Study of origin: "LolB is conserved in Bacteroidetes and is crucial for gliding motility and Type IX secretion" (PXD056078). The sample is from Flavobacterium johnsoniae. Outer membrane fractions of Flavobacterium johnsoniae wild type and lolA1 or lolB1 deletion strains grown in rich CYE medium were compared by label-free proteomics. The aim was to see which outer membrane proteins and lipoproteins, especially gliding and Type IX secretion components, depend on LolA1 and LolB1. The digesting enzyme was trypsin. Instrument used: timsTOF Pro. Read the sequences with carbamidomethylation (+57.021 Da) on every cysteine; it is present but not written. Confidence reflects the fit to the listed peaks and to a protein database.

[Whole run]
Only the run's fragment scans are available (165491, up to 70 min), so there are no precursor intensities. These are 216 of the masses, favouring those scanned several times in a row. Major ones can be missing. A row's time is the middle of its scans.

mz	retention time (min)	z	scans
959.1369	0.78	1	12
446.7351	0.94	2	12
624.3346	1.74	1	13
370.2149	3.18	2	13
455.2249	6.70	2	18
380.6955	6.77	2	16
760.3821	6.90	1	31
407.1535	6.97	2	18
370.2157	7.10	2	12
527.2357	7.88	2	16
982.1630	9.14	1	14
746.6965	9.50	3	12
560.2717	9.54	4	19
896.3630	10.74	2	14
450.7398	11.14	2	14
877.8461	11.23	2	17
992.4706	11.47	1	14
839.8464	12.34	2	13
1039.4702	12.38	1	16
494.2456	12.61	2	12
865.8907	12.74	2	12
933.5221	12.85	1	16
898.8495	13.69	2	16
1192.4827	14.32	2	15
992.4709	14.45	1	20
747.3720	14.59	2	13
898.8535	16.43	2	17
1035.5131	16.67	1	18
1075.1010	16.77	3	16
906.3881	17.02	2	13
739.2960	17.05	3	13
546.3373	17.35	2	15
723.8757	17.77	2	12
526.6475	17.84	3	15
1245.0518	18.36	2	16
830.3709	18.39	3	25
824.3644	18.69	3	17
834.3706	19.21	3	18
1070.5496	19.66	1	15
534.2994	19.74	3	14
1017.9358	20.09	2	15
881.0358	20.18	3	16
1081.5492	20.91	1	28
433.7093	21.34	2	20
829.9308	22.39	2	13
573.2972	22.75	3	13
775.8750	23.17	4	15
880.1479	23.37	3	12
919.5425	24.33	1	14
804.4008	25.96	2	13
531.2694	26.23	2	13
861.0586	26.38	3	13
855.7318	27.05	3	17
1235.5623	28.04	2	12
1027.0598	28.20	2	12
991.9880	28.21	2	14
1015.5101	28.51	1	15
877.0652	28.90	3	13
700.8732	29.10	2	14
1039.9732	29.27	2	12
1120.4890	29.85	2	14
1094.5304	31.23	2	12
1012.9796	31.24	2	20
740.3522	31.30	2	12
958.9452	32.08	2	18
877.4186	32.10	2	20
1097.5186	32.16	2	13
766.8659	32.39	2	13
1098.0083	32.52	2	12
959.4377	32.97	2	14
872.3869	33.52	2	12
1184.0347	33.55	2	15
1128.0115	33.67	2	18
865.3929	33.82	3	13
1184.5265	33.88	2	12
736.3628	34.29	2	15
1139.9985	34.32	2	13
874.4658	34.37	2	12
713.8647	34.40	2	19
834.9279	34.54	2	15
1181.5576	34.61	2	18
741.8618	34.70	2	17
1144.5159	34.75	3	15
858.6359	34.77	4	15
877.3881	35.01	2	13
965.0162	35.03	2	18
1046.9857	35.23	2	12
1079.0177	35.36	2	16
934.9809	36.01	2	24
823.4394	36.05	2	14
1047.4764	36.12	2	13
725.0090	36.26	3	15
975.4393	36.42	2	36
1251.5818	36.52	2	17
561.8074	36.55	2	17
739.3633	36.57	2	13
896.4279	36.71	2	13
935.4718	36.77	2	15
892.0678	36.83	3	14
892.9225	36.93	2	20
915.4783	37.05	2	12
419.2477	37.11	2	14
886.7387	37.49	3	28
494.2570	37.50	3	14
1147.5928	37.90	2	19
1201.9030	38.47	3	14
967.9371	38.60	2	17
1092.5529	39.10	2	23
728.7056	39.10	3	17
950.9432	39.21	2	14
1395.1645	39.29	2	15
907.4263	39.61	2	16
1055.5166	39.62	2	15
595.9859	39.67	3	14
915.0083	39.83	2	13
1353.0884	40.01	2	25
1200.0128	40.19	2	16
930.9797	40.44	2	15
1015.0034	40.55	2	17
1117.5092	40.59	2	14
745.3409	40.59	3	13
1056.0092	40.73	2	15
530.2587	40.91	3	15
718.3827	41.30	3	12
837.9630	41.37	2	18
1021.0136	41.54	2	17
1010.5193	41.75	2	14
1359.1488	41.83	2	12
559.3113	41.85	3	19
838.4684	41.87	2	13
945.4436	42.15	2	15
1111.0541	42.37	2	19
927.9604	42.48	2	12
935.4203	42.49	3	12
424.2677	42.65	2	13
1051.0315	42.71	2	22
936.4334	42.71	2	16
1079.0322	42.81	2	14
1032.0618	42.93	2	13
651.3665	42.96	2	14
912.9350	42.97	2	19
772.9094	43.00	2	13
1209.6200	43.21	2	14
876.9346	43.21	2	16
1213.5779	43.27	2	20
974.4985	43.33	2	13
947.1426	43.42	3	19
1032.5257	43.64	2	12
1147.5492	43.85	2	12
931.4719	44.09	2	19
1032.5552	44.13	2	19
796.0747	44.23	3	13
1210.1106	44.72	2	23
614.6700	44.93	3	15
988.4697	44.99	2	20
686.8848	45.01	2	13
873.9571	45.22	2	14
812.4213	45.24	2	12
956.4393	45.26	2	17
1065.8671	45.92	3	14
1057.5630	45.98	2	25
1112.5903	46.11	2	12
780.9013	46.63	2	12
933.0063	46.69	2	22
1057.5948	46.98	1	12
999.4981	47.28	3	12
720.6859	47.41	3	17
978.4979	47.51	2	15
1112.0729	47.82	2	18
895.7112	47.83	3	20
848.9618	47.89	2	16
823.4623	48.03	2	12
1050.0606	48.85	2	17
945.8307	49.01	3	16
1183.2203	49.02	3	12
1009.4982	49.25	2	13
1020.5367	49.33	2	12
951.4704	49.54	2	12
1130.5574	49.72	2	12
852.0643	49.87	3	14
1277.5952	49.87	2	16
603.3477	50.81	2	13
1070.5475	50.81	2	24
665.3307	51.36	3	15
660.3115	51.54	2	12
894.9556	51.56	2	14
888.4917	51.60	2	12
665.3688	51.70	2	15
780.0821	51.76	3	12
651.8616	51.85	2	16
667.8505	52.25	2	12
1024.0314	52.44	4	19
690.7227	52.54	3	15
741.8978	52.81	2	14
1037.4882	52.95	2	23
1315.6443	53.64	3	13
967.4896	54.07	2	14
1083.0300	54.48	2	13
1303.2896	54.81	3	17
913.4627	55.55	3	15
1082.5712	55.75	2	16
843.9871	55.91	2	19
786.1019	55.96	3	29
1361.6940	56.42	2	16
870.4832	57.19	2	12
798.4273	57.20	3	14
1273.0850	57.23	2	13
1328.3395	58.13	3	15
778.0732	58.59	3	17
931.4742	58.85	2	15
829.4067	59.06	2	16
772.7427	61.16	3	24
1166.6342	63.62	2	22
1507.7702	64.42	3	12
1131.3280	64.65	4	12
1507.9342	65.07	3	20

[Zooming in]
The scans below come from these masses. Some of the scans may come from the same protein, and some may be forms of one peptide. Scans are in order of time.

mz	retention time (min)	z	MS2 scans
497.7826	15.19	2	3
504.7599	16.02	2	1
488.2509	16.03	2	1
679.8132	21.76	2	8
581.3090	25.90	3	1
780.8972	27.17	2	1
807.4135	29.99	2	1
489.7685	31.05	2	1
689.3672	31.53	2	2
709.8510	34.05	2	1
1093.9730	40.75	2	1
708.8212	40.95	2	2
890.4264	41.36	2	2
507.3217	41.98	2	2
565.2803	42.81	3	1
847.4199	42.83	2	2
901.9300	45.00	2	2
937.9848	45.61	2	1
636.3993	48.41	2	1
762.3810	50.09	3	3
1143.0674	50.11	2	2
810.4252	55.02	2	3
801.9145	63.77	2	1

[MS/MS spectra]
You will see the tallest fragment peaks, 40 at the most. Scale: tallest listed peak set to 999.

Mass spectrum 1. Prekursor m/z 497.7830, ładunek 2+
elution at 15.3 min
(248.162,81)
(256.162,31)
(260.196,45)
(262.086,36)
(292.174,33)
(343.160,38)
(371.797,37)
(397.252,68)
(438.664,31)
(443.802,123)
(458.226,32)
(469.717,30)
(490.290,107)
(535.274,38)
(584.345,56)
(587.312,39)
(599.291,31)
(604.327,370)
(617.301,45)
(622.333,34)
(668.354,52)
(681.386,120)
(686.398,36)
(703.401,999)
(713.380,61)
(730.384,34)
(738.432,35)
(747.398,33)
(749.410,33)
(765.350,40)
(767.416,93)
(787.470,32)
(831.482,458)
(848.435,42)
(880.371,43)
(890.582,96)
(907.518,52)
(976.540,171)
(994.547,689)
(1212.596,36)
Rank 1: YKVNELTK
Probability: 99%
Labelled peaks: y2 248.162, y4 490.290, y5 604.327, y6 703.401, y7 831.482, b6 747.398, b7 848.435, y5-NH3 587.312, b5-NH3 617.301, b6-NH3 730.384, p 994.547, int. VNE 343.160

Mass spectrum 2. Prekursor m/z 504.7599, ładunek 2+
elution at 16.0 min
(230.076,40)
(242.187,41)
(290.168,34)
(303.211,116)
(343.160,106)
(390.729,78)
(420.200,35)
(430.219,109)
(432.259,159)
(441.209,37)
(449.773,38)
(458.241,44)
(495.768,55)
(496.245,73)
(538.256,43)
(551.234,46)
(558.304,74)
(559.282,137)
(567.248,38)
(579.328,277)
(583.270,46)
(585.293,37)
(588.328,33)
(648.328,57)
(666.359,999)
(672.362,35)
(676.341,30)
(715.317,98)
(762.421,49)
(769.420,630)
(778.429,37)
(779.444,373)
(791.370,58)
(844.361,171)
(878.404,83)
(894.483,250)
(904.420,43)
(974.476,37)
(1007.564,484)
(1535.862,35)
Rank 1: NDLSFEKR
Probability: 99%
Labelled peaks: y2 303.211, y3 432.259, y4 579.328, y4++ 290.168, y5 666.359, y6 779.444, y7 894.483, b2 230.076, b3 343.160, y6-NH3 762.421, p-NH3++ 496.245

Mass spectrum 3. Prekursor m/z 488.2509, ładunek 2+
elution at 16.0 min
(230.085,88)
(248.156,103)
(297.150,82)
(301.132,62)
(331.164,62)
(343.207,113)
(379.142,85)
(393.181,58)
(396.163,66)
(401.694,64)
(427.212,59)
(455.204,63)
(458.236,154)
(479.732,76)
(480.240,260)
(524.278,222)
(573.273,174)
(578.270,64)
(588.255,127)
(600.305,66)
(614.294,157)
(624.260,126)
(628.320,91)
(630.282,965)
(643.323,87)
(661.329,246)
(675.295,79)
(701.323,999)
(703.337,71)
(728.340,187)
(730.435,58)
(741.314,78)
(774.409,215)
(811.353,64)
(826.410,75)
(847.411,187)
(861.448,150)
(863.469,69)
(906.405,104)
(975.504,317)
Rank 1: NSLHFETK
Probability: 99%
Labelled peaks: y2 248.156, y4 524.278, y5 661.329, y5++ 331.164, y6 774.409, y7 861.448, b6 728.340, y5-H2O 643.323, b3-H2O 297.150, p-NH3++ 479.732

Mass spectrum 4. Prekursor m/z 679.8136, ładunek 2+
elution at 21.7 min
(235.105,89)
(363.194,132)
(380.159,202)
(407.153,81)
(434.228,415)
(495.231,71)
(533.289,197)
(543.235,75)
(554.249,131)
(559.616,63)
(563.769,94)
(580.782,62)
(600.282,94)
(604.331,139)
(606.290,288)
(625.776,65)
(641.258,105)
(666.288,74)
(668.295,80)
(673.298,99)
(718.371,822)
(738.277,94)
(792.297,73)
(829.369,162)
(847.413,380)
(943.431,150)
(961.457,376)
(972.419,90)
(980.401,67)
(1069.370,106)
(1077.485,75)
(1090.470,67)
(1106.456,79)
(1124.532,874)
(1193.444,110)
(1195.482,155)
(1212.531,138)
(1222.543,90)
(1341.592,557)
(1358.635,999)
Rank 1: FSYNENAVASEK
Probability: 99%
Labelled peaks: y3 363.194, y4 434.228, y5 533.289, y6 604.331, y7 718.371, y8 847.413, y9 961.457, y10 1124.532, y11++ 606.290, b2 235.105, b5 641.258, b11 1212.531, y9-H2O 943.431, y10-NH3++ 554.249, b3-H2O 380.159, b6-NH3 738.277, b11-NH3 1195.482

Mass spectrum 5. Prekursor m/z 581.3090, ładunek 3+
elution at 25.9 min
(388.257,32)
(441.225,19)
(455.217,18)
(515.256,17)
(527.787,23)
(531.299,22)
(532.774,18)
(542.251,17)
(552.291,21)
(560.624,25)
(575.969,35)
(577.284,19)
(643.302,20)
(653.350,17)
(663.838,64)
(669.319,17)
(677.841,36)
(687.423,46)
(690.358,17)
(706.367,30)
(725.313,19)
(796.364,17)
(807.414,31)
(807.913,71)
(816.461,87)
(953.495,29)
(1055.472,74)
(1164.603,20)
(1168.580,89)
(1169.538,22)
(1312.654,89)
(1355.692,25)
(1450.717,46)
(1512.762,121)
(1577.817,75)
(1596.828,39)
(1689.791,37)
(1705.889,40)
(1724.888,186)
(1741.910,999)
Rank 1: KTTVEETHELWLQK
Probability: 99%
Labelled peaks: y3 388.257, y5 687.423, y6 816.461, y8++ 527.787, y10 1312.654, y11++ 706.367, y12 1512.762, y13++ 807.414, b10 1168.580, b11++ 677.841, b8-NH3++ 455.217, b11-NH3++ 669.319, b12-NH3 1450.717, b13-H2O 1577.817, p 1741.910

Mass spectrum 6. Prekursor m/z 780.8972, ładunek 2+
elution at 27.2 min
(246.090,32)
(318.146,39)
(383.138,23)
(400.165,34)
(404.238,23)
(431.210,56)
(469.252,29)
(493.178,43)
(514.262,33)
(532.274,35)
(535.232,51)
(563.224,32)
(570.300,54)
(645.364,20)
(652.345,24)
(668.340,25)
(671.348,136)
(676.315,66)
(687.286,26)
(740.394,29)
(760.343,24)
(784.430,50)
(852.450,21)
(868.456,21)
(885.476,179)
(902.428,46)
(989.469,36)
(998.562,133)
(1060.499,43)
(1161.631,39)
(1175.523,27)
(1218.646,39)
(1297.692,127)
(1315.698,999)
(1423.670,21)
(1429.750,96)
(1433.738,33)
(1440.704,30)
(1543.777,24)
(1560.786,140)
Rank 1: MNPGYITLTTHNAK
Probability: 99%
Labelled peaks: y4 469.252, y5 570.300, y6 671.348, y7 784.430, y8 885.476, y9 998.562, y10 1161.631, y11 1218.646, y12 1315.698, y13 1429.750, b2 246.090, b4 400.165, b5 563.224, b6 676.315, y8-NH3 868.456, y12-H2O 1297.692, b4-NH3 383.138, a5 535.232, p 1560.786, int. PGY 318.146, int. PGYIT 532.274, int. PGYITL 645.364

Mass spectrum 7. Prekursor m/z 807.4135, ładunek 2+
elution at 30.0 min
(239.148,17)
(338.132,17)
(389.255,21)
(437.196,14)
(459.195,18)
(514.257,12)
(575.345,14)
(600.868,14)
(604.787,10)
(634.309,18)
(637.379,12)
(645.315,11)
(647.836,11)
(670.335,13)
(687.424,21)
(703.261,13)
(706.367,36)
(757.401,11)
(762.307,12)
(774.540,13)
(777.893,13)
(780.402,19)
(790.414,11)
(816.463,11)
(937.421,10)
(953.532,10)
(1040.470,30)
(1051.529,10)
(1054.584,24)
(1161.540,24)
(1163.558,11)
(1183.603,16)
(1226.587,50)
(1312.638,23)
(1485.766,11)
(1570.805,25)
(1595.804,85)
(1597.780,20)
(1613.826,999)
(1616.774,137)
Relative to scan 5, the neutral mass is about 128.09 Da lighter. The peaks in common include that scan's y5, y6, y10 and y11++. Moved by the same mass: scan 5's b10 to 1040.470 (b9 here).
Rank 1: TTVEETHELWLQK
Probability: 90%
Labelled peaks: y5 687.424, y6 816.463, y7 953.532, y8 1054.584, y9 1183.603, y10 1312.638, y11++ 706.367, b9 1040.470, b10 1226.587, b11++ 670.335, y10-H2O++ 647.836, b10-H2O++ 604.787, p 1613.826

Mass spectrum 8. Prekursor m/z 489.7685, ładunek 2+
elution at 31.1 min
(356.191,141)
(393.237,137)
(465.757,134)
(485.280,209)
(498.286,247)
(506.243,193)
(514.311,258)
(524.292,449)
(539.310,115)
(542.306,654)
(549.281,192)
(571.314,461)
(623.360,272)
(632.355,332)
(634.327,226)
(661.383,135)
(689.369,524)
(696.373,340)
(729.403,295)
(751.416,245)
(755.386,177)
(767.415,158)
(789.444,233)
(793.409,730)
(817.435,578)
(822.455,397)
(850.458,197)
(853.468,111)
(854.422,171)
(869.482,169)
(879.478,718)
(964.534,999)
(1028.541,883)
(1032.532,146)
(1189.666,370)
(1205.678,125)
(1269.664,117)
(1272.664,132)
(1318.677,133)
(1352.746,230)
Rank 1: VGAQVMFVK
Probability: 90%
Labelled peaks: y4 524.292, y5 623.360, y6 751.416, y7 822.455, y8 879.478, b4 356.191

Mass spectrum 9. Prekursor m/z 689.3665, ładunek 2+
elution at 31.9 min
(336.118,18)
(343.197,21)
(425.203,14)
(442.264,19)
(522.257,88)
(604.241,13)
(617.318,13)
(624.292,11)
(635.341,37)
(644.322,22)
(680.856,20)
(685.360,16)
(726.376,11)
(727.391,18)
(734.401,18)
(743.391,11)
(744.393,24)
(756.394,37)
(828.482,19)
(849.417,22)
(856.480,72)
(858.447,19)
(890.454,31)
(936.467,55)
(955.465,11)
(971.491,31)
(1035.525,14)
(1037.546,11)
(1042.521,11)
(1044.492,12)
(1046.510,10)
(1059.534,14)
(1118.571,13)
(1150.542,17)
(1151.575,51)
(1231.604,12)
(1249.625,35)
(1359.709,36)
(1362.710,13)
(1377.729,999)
Rank 1: KVDVSDVLPYDK
Probability: 99%
Labelled peaks: y3 425.203, y4 522.257, y5 635.341, y6 734.401, y8 936.467, y9 1035.525, y10 1150.542, y11 1249.625, b3 343.197, b4 442.264, b6 644.322, b7 743.391, b8 856.480, b11 1231.604, y5-H2O 617.318, b7-NH3 726.376, a8 828.482, p-NH3++ 680.856, p 1377.729

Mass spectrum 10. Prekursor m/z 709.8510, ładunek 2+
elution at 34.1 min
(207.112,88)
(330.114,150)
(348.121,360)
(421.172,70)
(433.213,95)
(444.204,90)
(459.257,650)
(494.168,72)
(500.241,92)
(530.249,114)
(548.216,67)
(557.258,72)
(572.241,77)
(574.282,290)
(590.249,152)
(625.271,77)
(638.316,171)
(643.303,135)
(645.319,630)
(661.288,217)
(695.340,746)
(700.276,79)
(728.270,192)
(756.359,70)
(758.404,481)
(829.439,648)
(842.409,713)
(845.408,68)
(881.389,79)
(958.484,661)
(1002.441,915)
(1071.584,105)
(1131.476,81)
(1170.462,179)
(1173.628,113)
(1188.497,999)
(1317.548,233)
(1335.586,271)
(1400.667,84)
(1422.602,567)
Rank 1: MDTIEALADPSQK
Probability: 99%
Labelled peaks: y4 459.257, y5 574.282, y6 645.319, y7 758.404, y8 829.439, y9 958.484, b3 348.121, b5 590.249, b6 661.288, b8 845.408, y5-NH3 557.258, b3-H2O 330.114, b5-H2O 572.241, b7-H2O 756.359

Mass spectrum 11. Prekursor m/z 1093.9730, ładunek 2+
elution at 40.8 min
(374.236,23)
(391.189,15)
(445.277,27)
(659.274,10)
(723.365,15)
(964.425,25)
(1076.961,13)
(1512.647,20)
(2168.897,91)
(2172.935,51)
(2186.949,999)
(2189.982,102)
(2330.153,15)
Rank 1: MQMNGLSNDQDVMDYALNK
Probability: 90%
Labelled peaks: y3 374.236, y4 445.277, y6 723.365, y13 1512.647, y17++ 964.425, p 2186.949

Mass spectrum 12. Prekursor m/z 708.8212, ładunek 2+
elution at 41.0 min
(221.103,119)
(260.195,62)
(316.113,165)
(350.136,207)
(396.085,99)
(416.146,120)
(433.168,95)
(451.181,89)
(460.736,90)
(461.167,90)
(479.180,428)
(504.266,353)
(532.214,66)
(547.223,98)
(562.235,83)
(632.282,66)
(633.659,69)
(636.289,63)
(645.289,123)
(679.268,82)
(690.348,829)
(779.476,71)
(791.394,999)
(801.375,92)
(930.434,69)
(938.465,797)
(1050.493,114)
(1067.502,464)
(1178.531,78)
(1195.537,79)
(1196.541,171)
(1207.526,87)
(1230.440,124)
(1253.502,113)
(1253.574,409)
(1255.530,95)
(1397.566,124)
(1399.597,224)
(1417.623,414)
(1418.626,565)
Rank 1: YGEEFTWDELK
Probability: 99%
Labelled peaks: y2 260.195, y4 504.266, y5 690.348, y6 791.394, y7 938.465, y8 1067.502, y9 1196.541, y10 1253.574, b3 350.136, b4 479.180, y7-H2O++ 460.736, y8-NH3 1050.493, y9-H2O 1178.531, b4-H2O 461.167, a4 451.181, int. GEE 316.113

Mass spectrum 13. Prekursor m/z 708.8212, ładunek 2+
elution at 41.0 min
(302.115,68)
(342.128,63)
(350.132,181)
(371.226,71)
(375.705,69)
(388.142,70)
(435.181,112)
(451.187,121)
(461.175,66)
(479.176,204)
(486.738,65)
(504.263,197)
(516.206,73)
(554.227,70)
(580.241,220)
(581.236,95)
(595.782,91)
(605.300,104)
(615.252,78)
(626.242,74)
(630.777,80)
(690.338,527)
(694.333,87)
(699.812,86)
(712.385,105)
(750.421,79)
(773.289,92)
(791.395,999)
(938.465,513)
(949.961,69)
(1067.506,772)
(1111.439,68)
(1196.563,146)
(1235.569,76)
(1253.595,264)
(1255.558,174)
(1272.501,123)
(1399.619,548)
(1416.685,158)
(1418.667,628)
Same precursor as scan 12 and at about the same time. The peaks in common include that scan's b3, b4, y4, y5, y6, y7, y8 and y9.
Rank 1: YGEEFTWDELK
Probability: 99%
Labelled peaks: y4 504.263, y5 690.338, y6 791.395, y7 938.465, y8 1067.506, y9 1196.563, b3 350.132, b4 479.176, b5 626.242, y3-H2O 371.226, y10-H2O 1235.569, b4-H2O 461.175, p-H2O++ 699.812, int. WD 302.115

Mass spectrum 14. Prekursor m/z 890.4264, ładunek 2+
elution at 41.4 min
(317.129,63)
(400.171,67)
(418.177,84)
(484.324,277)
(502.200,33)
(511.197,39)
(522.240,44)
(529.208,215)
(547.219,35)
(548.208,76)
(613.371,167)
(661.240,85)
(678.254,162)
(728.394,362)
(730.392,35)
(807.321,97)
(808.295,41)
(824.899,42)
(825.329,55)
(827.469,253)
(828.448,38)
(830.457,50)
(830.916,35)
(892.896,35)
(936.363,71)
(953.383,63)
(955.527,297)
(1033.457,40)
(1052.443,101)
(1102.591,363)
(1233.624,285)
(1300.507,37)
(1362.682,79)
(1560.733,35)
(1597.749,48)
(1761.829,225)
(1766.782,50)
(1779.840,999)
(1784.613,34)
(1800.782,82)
Rank 1: MANTEMFQVDEPVIR
Probability: 99%
Labelled peaks: y4 484.324, y5 613.371, y6 728.394, y7 827.469, y8 955.527, y9 1102.591, y10 1233.624, y11 1362.682, y14++ 824.899, b3 317.129, b4 418.177, b5 547.219, b6 678.254, b7 825.329, b8 953.383, b9 1052.443, y13-NH3 1560.733, b4-H2O 400.171, b5-H2O 529.208, b6-NH3 661.240, b7-H2O 807.321, b7-NH3 808.295, b8-NH3 936.363, p 1779.840

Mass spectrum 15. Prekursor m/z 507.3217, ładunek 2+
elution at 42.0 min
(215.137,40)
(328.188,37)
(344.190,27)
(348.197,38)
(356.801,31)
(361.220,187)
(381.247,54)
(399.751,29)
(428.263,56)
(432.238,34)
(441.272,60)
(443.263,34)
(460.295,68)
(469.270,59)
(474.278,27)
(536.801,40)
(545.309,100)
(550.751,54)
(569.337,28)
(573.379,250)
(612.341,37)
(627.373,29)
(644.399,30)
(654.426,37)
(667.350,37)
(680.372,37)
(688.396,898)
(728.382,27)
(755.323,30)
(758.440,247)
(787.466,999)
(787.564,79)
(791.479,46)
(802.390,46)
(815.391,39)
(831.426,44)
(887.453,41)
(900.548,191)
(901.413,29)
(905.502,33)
Rank 1: LLVDIVVSR
Probability: 99%
Labelled peaks: y3 361.220, y4 460.295, y5 573.379, y6 688.396, y7 787.466, y8 900.548, b4 441.272, y3-NH3 344.190, y4-NH3 443.263, int. LVD 328.188

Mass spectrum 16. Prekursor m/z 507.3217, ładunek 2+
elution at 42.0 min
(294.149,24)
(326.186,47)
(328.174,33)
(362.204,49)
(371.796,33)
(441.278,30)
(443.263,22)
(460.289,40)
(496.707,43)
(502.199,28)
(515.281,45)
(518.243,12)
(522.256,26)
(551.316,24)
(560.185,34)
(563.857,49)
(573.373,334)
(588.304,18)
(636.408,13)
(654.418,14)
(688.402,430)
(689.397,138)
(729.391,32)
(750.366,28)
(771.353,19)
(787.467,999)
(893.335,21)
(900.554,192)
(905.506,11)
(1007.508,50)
The same precursor as scan 15 and at about the same time. Recurring here: that scan's y4, y5, y6, y7 and y8.
Rank 1: LLVDIVVSR
Probability: 99%
Labelled peaks: y4 460.289, y5 573.373, y6 688.402, y7 787.467, y8 900.554, y4-NH3 443.263

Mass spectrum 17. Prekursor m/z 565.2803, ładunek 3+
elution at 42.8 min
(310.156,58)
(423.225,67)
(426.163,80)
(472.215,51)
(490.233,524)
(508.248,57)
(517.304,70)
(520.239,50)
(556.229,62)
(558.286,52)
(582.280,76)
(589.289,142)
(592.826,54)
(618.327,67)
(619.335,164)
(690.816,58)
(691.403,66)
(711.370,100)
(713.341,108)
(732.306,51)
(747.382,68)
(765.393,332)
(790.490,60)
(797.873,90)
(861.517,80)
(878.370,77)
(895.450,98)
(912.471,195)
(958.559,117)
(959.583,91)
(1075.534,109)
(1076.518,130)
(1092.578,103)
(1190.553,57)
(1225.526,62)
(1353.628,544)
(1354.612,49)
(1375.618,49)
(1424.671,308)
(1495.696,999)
Rank 1: VVAAYDYFFKPMDK
Probability: 99%
Labelled peaks: y4 490.233, y5 618.327, y6 765.393, y7 912.471, y8 1075.534, y9 1190.553, y10 1353.628, y11 1424.671, y12 1495.696, y13++ 797.873, b9 1076.518, y4-H2O 472.215, y6-H2O 747.382, y7-NH3 895.450

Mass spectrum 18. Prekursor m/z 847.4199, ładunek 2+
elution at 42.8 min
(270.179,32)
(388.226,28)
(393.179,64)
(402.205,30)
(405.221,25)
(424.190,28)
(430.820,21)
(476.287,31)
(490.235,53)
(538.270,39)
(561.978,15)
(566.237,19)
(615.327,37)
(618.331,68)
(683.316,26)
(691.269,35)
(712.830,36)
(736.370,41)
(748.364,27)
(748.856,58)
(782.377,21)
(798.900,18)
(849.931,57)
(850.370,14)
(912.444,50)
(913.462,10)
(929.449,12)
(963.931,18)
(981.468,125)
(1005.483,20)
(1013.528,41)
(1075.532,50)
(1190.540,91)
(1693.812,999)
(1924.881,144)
Same neutral mass as scan 17, in a different charge state and at about the same time. The peaks in common include that scan's y4, y5, y8 and y9.
Rank 1: VVAAYDYFFKPMDK
Probability: 99%
Labelled peaks: y3 393.179, y4 490.235, y5 618.331, y8 1075.532, y8++ 538.270, y9 1190.540, y11++ 712.830, y12++ 748.364, b3 270.179, b7 782.377, b8 929.449

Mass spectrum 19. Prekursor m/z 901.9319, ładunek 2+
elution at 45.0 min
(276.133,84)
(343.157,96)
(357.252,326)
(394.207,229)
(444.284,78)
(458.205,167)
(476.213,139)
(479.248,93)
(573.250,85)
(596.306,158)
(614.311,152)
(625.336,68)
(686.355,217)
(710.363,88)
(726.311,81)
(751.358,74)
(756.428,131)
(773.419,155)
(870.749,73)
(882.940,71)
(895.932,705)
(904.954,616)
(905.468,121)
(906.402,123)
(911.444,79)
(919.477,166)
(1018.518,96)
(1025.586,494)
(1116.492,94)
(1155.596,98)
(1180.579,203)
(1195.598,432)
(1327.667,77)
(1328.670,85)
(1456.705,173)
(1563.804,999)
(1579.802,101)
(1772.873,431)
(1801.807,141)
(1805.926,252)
Rank 1: EAFQFYDEESLSPLK
Probability: 90%
Labelled peaks: y3 357.252, y4 444.284, y10 1180.579, b4 476.213, b4-H2O 458.205

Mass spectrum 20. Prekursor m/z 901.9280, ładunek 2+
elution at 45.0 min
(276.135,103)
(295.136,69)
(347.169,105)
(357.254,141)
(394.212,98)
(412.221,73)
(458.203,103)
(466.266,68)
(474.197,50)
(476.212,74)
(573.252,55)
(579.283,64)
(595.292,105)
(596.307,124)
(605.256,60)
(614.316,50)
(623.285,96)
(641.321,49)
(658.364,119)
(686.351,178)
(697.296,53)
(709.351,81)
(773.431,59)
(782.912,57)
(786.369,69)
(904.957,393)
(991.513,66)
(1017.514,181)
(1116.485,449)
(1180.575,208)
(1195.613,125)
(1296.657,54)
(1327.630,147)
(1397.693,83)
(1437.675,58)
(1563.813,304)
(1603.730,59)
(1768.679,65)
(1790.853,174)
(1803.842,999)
Same precursor as scan 19 and at about the same time. The peaks in common include that scan's b4, y3 and y10.
Rank 1: EAFQFYDEESLSPLK
Probability: 90%
Labelled peaks: y3 357.254, y7 773.431, y9 1017.514, y10 1180.575, y11 1327.630, b4 476.212, b5 623.285, y12-H2O 1437.675, b4-H2O 458.203, a5 595.292

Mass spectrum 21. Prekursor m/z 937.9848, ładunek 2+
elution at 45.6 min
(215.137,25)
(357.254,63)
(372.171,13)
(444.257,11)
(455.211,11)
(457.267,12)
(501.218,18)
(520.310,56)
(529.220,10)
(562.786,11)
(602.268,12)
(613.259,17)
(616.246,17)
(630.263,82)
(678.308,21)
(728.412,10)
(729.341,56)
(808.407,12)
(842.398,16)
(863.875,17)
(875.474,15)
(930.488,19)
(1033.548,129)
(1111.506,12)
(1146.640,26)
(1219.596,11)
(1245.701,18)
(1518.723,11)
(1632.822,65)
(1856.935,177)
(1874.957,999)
Rank 1: EIEEEVLGTFAHYPIK
Probability: 70%
Also possible: EIEEEVLGTFAHYPLK (30%)
The I/L forms fit the peaks equally well.
Labelled peaks, taking the likeliest candidate: y3 357.254, y4 520.310, y6 728.412, y7 875.474, y9 1033.548, y10 1146.640, y11 1245.701, y14 1632.822, b3 372.171, b4 501.218, b5 630.263, b6 729.341, b7 842.398, b13 1518.723, y14-NH3++ 808.407, a2 215.137, a5 602.268, p 1874.957

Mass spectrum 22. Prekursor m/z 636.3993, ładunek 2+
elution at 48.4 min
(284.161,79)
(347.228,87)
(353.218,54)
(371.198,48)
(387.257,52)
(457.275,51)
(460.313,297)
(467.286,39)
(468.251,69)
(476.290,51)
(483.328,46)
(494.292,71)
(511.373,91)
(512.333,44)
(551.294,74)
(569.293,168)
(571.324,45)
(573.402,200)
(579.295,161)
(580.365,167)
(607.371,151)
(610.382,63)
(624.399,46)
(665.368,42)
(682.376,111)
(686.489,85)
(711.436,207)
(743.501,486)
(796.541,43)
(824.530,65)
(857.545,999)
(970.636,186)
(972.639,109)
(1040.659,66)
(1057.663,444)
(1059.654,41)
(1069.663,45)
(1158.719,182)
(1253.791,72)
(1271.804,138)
Rank 1: LTSLNGLILLSK
Probability: 99%
Labelled peaks: y3 347.228, y4 460.313, y5 573.402, y6 686.489, y7 743.501, y8 857.545, y9 970.636, y10 1057.663, y11 1158.719, b3-H2O 284.161, b6-NH3 569.293, b7-NH3 682.376

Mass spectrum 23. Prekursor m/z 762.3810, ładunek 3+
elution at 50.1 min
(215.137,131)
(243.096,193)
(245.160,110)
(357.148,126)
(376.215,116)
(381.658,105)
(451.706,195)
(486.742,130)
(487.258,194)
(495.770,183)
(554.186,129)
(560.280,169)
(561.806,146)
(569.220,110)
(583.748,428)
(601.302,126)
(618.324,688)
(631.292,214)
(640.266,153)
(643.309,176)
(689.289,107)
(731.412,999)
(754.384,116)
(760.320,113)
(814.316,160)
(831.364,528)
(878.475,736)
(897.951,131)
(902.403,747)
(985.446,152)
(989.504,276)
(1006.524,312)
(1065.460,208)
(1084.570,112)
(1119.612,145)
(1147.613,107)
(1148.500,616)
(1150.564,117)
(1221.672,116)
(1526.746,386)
Rank 1: MQNVSEAAAYTLQFINQTQK
Probability: 99%
Labelled peaks: y3 376.215, y5 618.324, y6 731.412, y7 878.475, y8 1006.524, y9 1119.612, b6 689.289, b7 760.320, b8 831.364, b9 902.403, b10 1065.460, y4-NH3 487.258, y5-NH3 601.302, y8-NH3 989.504, y13-H2O++ 754.384, y16-H2O++ 897.951, b11-H2O 1148.500, int. TL 215.137

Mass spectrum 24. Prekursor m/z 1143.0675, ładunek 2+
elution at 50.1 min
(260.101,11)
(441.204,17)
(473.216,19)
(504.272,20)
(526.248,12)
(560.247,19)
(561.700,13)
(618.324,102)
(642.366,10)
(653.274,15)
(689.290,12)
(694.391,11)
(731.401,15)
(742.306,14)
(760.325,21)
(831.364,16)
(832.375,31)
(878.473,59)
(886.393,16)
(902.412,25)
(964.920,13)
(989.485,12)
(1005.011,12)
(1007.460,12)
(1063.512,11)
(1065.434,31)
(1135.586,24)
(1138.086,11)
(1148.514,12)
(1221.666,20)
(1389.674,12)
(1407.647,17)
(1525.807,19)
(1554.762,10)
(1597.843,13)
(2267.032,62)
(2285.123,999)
The same neutral mass as scan 23, in a different charge state and at about the same time. Recurring here: scan 23's b6, b7, b8, b9, y5, y6 and y7.
Rank 1: MQNVSEAAAYTLQFINQTQK
Probability: 99%
Labelled peaks: y4 504.272, y5 618.324, y6 731.401, y7 878.473, y13 1525.807, b4 473.216, b5 560.247, b6 689.290, b7 760.325, b8 831.364, b9 902.412, b13 1407.647, y18-NH3++ 1005.011, b7-H2O 742.306, b11-H2O 1148.514, p 2285.123

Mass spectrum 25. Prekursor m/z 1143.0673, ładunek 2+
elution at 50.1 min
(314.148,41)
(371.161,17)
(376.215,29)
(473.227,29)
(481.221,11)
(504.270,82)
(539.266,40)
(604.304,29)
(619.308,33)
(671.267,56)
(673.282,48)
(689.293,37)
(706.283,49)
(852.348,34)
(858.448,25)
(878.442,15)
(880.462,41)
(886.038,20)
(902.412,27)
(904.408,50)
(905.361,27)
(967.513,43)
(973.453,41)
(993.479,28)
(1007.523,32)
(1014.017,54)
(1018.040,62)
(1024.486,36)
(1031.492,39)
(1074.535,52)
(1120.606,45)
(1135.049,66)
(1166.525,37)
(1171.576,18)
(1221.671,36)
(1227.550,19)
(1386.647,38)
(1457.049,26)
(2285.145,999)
Same precursor as scan 24 and at about the same time. Recurring here: scan 24's b4, b6, b9 and y4.
Rank 1: MQNVSEAAAYTLQFINQTQK
Probability: 90%
Labelled peaks: y3 376.215, y4 504.270, b4 473.227, b6 689.293, b9 902.412, b11 1166.525, p 2285.145

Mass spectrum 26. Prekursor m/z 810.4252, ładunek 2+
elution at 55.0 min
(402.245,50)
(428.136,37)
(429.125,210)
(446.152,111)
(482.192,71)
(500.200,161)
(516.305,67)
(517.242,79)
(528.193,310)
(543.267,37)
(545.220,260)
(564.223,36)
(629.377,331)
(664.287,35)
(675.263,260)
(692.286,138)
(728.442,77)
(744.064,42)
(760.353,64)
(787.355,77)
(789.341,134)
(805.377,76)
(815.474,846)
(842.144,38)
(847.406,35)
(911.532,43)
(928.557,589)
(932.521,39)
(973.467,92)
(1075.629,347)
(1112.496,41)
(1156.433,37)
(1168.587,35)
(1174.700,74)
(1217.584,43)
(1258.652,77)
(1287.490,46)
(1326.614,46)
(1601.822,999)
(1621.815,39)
Rank 1: QSDDVFISVLNNLR
Probability: 99%
Labelled peaks: y3 402.245, y5 629.377, y6 728.442, y7 815.474, y8 928.557, y9 1075.629, y10 1174.700, b4 446.152, b5 545.220, b6 692.286, b7 805.377, y8-NH3 911.532, b4-H2O 428.136, b4-NH3 429.125, b5-NH3 528.193, b6-NH3 675.263, b7-H2O 787.355, b9-H2O 973.467

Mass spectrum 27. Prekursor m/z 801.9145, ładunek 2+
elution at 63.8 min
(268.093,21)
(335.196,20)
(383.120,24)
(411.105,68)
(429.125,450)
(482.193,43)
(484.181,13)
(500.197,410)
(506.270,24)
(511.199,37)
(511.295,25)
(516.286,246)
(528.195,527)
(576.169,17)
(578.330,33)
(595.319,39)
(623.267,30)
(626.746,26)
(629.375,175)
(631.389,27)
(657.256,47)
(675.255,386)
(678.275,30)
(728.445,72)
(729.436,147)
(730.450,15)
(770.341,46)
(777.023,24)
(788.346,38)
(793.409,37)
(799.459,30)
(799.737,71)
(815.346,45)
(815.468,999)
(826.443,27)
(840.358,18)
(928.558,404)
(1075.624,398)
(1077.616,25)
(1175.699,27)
Compared with scan 26, the neutral mass is about 17.02 Da lighter. Shared peaks include that scan's y5, y6, y7, y8 and y9. Shifted by that mass: scan 26's b4 to 429.125, b5 to 528.195, b6 to 675.255, b7 to 788.346.
Rank 1: [Gln->pyro-Glu]-QSDDVFISVLNNLR
Probability: 99%
Labelled peaks: y4 516.286, y5 629.375, y6 728.445, y7 815.468, y8 928.558, y9 1075.624, b4 429.125, b5 528.195, b6 675.255, b7 788.346, b6-H2O 657.256, b7-H2O 770.341, a5 500.197, p-NH3++ 793.409

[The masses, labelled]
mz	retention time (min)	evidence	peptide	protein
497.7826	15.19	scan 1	YKVNELTK	AAA ATPase (A5FL82)
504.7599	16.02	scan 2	NDLSFEKR	AAA ATPase (A5FL82)
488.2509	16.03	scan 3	NSLHFETK	AAA ATPase (A5FL82)
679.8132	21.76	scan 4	FSYNENAVASEK	AAA ATPase (A5FL82)
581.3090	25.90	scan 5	KTTVEETHELWLQK	AAA ATPase (A5FL82)
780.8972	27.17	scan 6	MNPGYITLTTHNAK	AAA ATPase (A5FL82)
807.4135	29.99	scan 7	TTVEETHELWLQK	AAA ATPase (A5FL82)
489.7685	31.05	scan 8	VGAQVMFVK	AAA ATPase (A5FL82)
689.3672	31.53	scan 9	KVDVSDVLPYDK	AAA ATPase (A5FL82)
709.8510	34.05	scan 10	MDTIEALADPSQK	AAA ATPase (A5FL82)
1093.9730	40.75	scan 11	MQMNGLSNDQDVMDYALNK	AAA ATPase (A5FL82)
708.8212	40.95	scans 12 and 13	YGEEFTWDELK	AAA ATPase (A5FL82)
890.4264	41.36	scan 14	MANTEMFQVDEPVIR	AAA ATPase (A5FL82)
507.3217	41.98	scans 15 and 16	LLVDIVVSR	AAA ATPase (A5FL82)
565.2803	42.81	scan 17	VVAAYDYFFKPMDK	AAA ATPase (A5FL82)
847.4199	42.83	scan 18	VVAAYDYFFKPMDK	AAA ATPase (A5FL82)
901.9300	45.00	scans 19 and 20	EAFQFYDEESLSPLK	AAA ATPase (A5FL82)
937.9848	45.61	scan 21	EIEEEVLGTFAHYPIK (I or L uncertain)	AAA ATPase (A5FL82)
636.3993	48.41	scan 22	LTSLNGLILLSK	AAA ATPase (A5FL82)
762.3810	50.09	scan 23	MQNVSEAAAYTLQFINQTQK	AAA ATPase (A5FL82)
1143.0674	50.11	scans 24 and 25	MQNVSEAAAYTLQFINQTQK	AAA ATPase (A5FL82)
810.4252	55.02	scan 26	QSDDVFISVLNNLR	AAA ATPase (A5FL82)
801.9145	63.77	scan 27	[Gln->pyro-Glu]-QSDDVFISVLNNLR	AAA ATPase (A5FL82)

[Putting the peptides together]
- Scans 1, 2, 3, 4, 5, 6, 7, 8, 9, 10, 11, 12, 13, 14, 15, 16, 17, 18, 19, 20, 21, 22, 23, 24, 25, 26 and 27: 20 peptides of AAA ATPase (Fjoh_0999, A5FL82). These scans cover residues 1-20, 205-218, 242-255, 297-313, 353-376, 414-444, 452-459, 484-495, 506-518, 541-554, 598-606, 636-650, 666-679, 708-719, 725-739 and 742-752 of its 759 residues.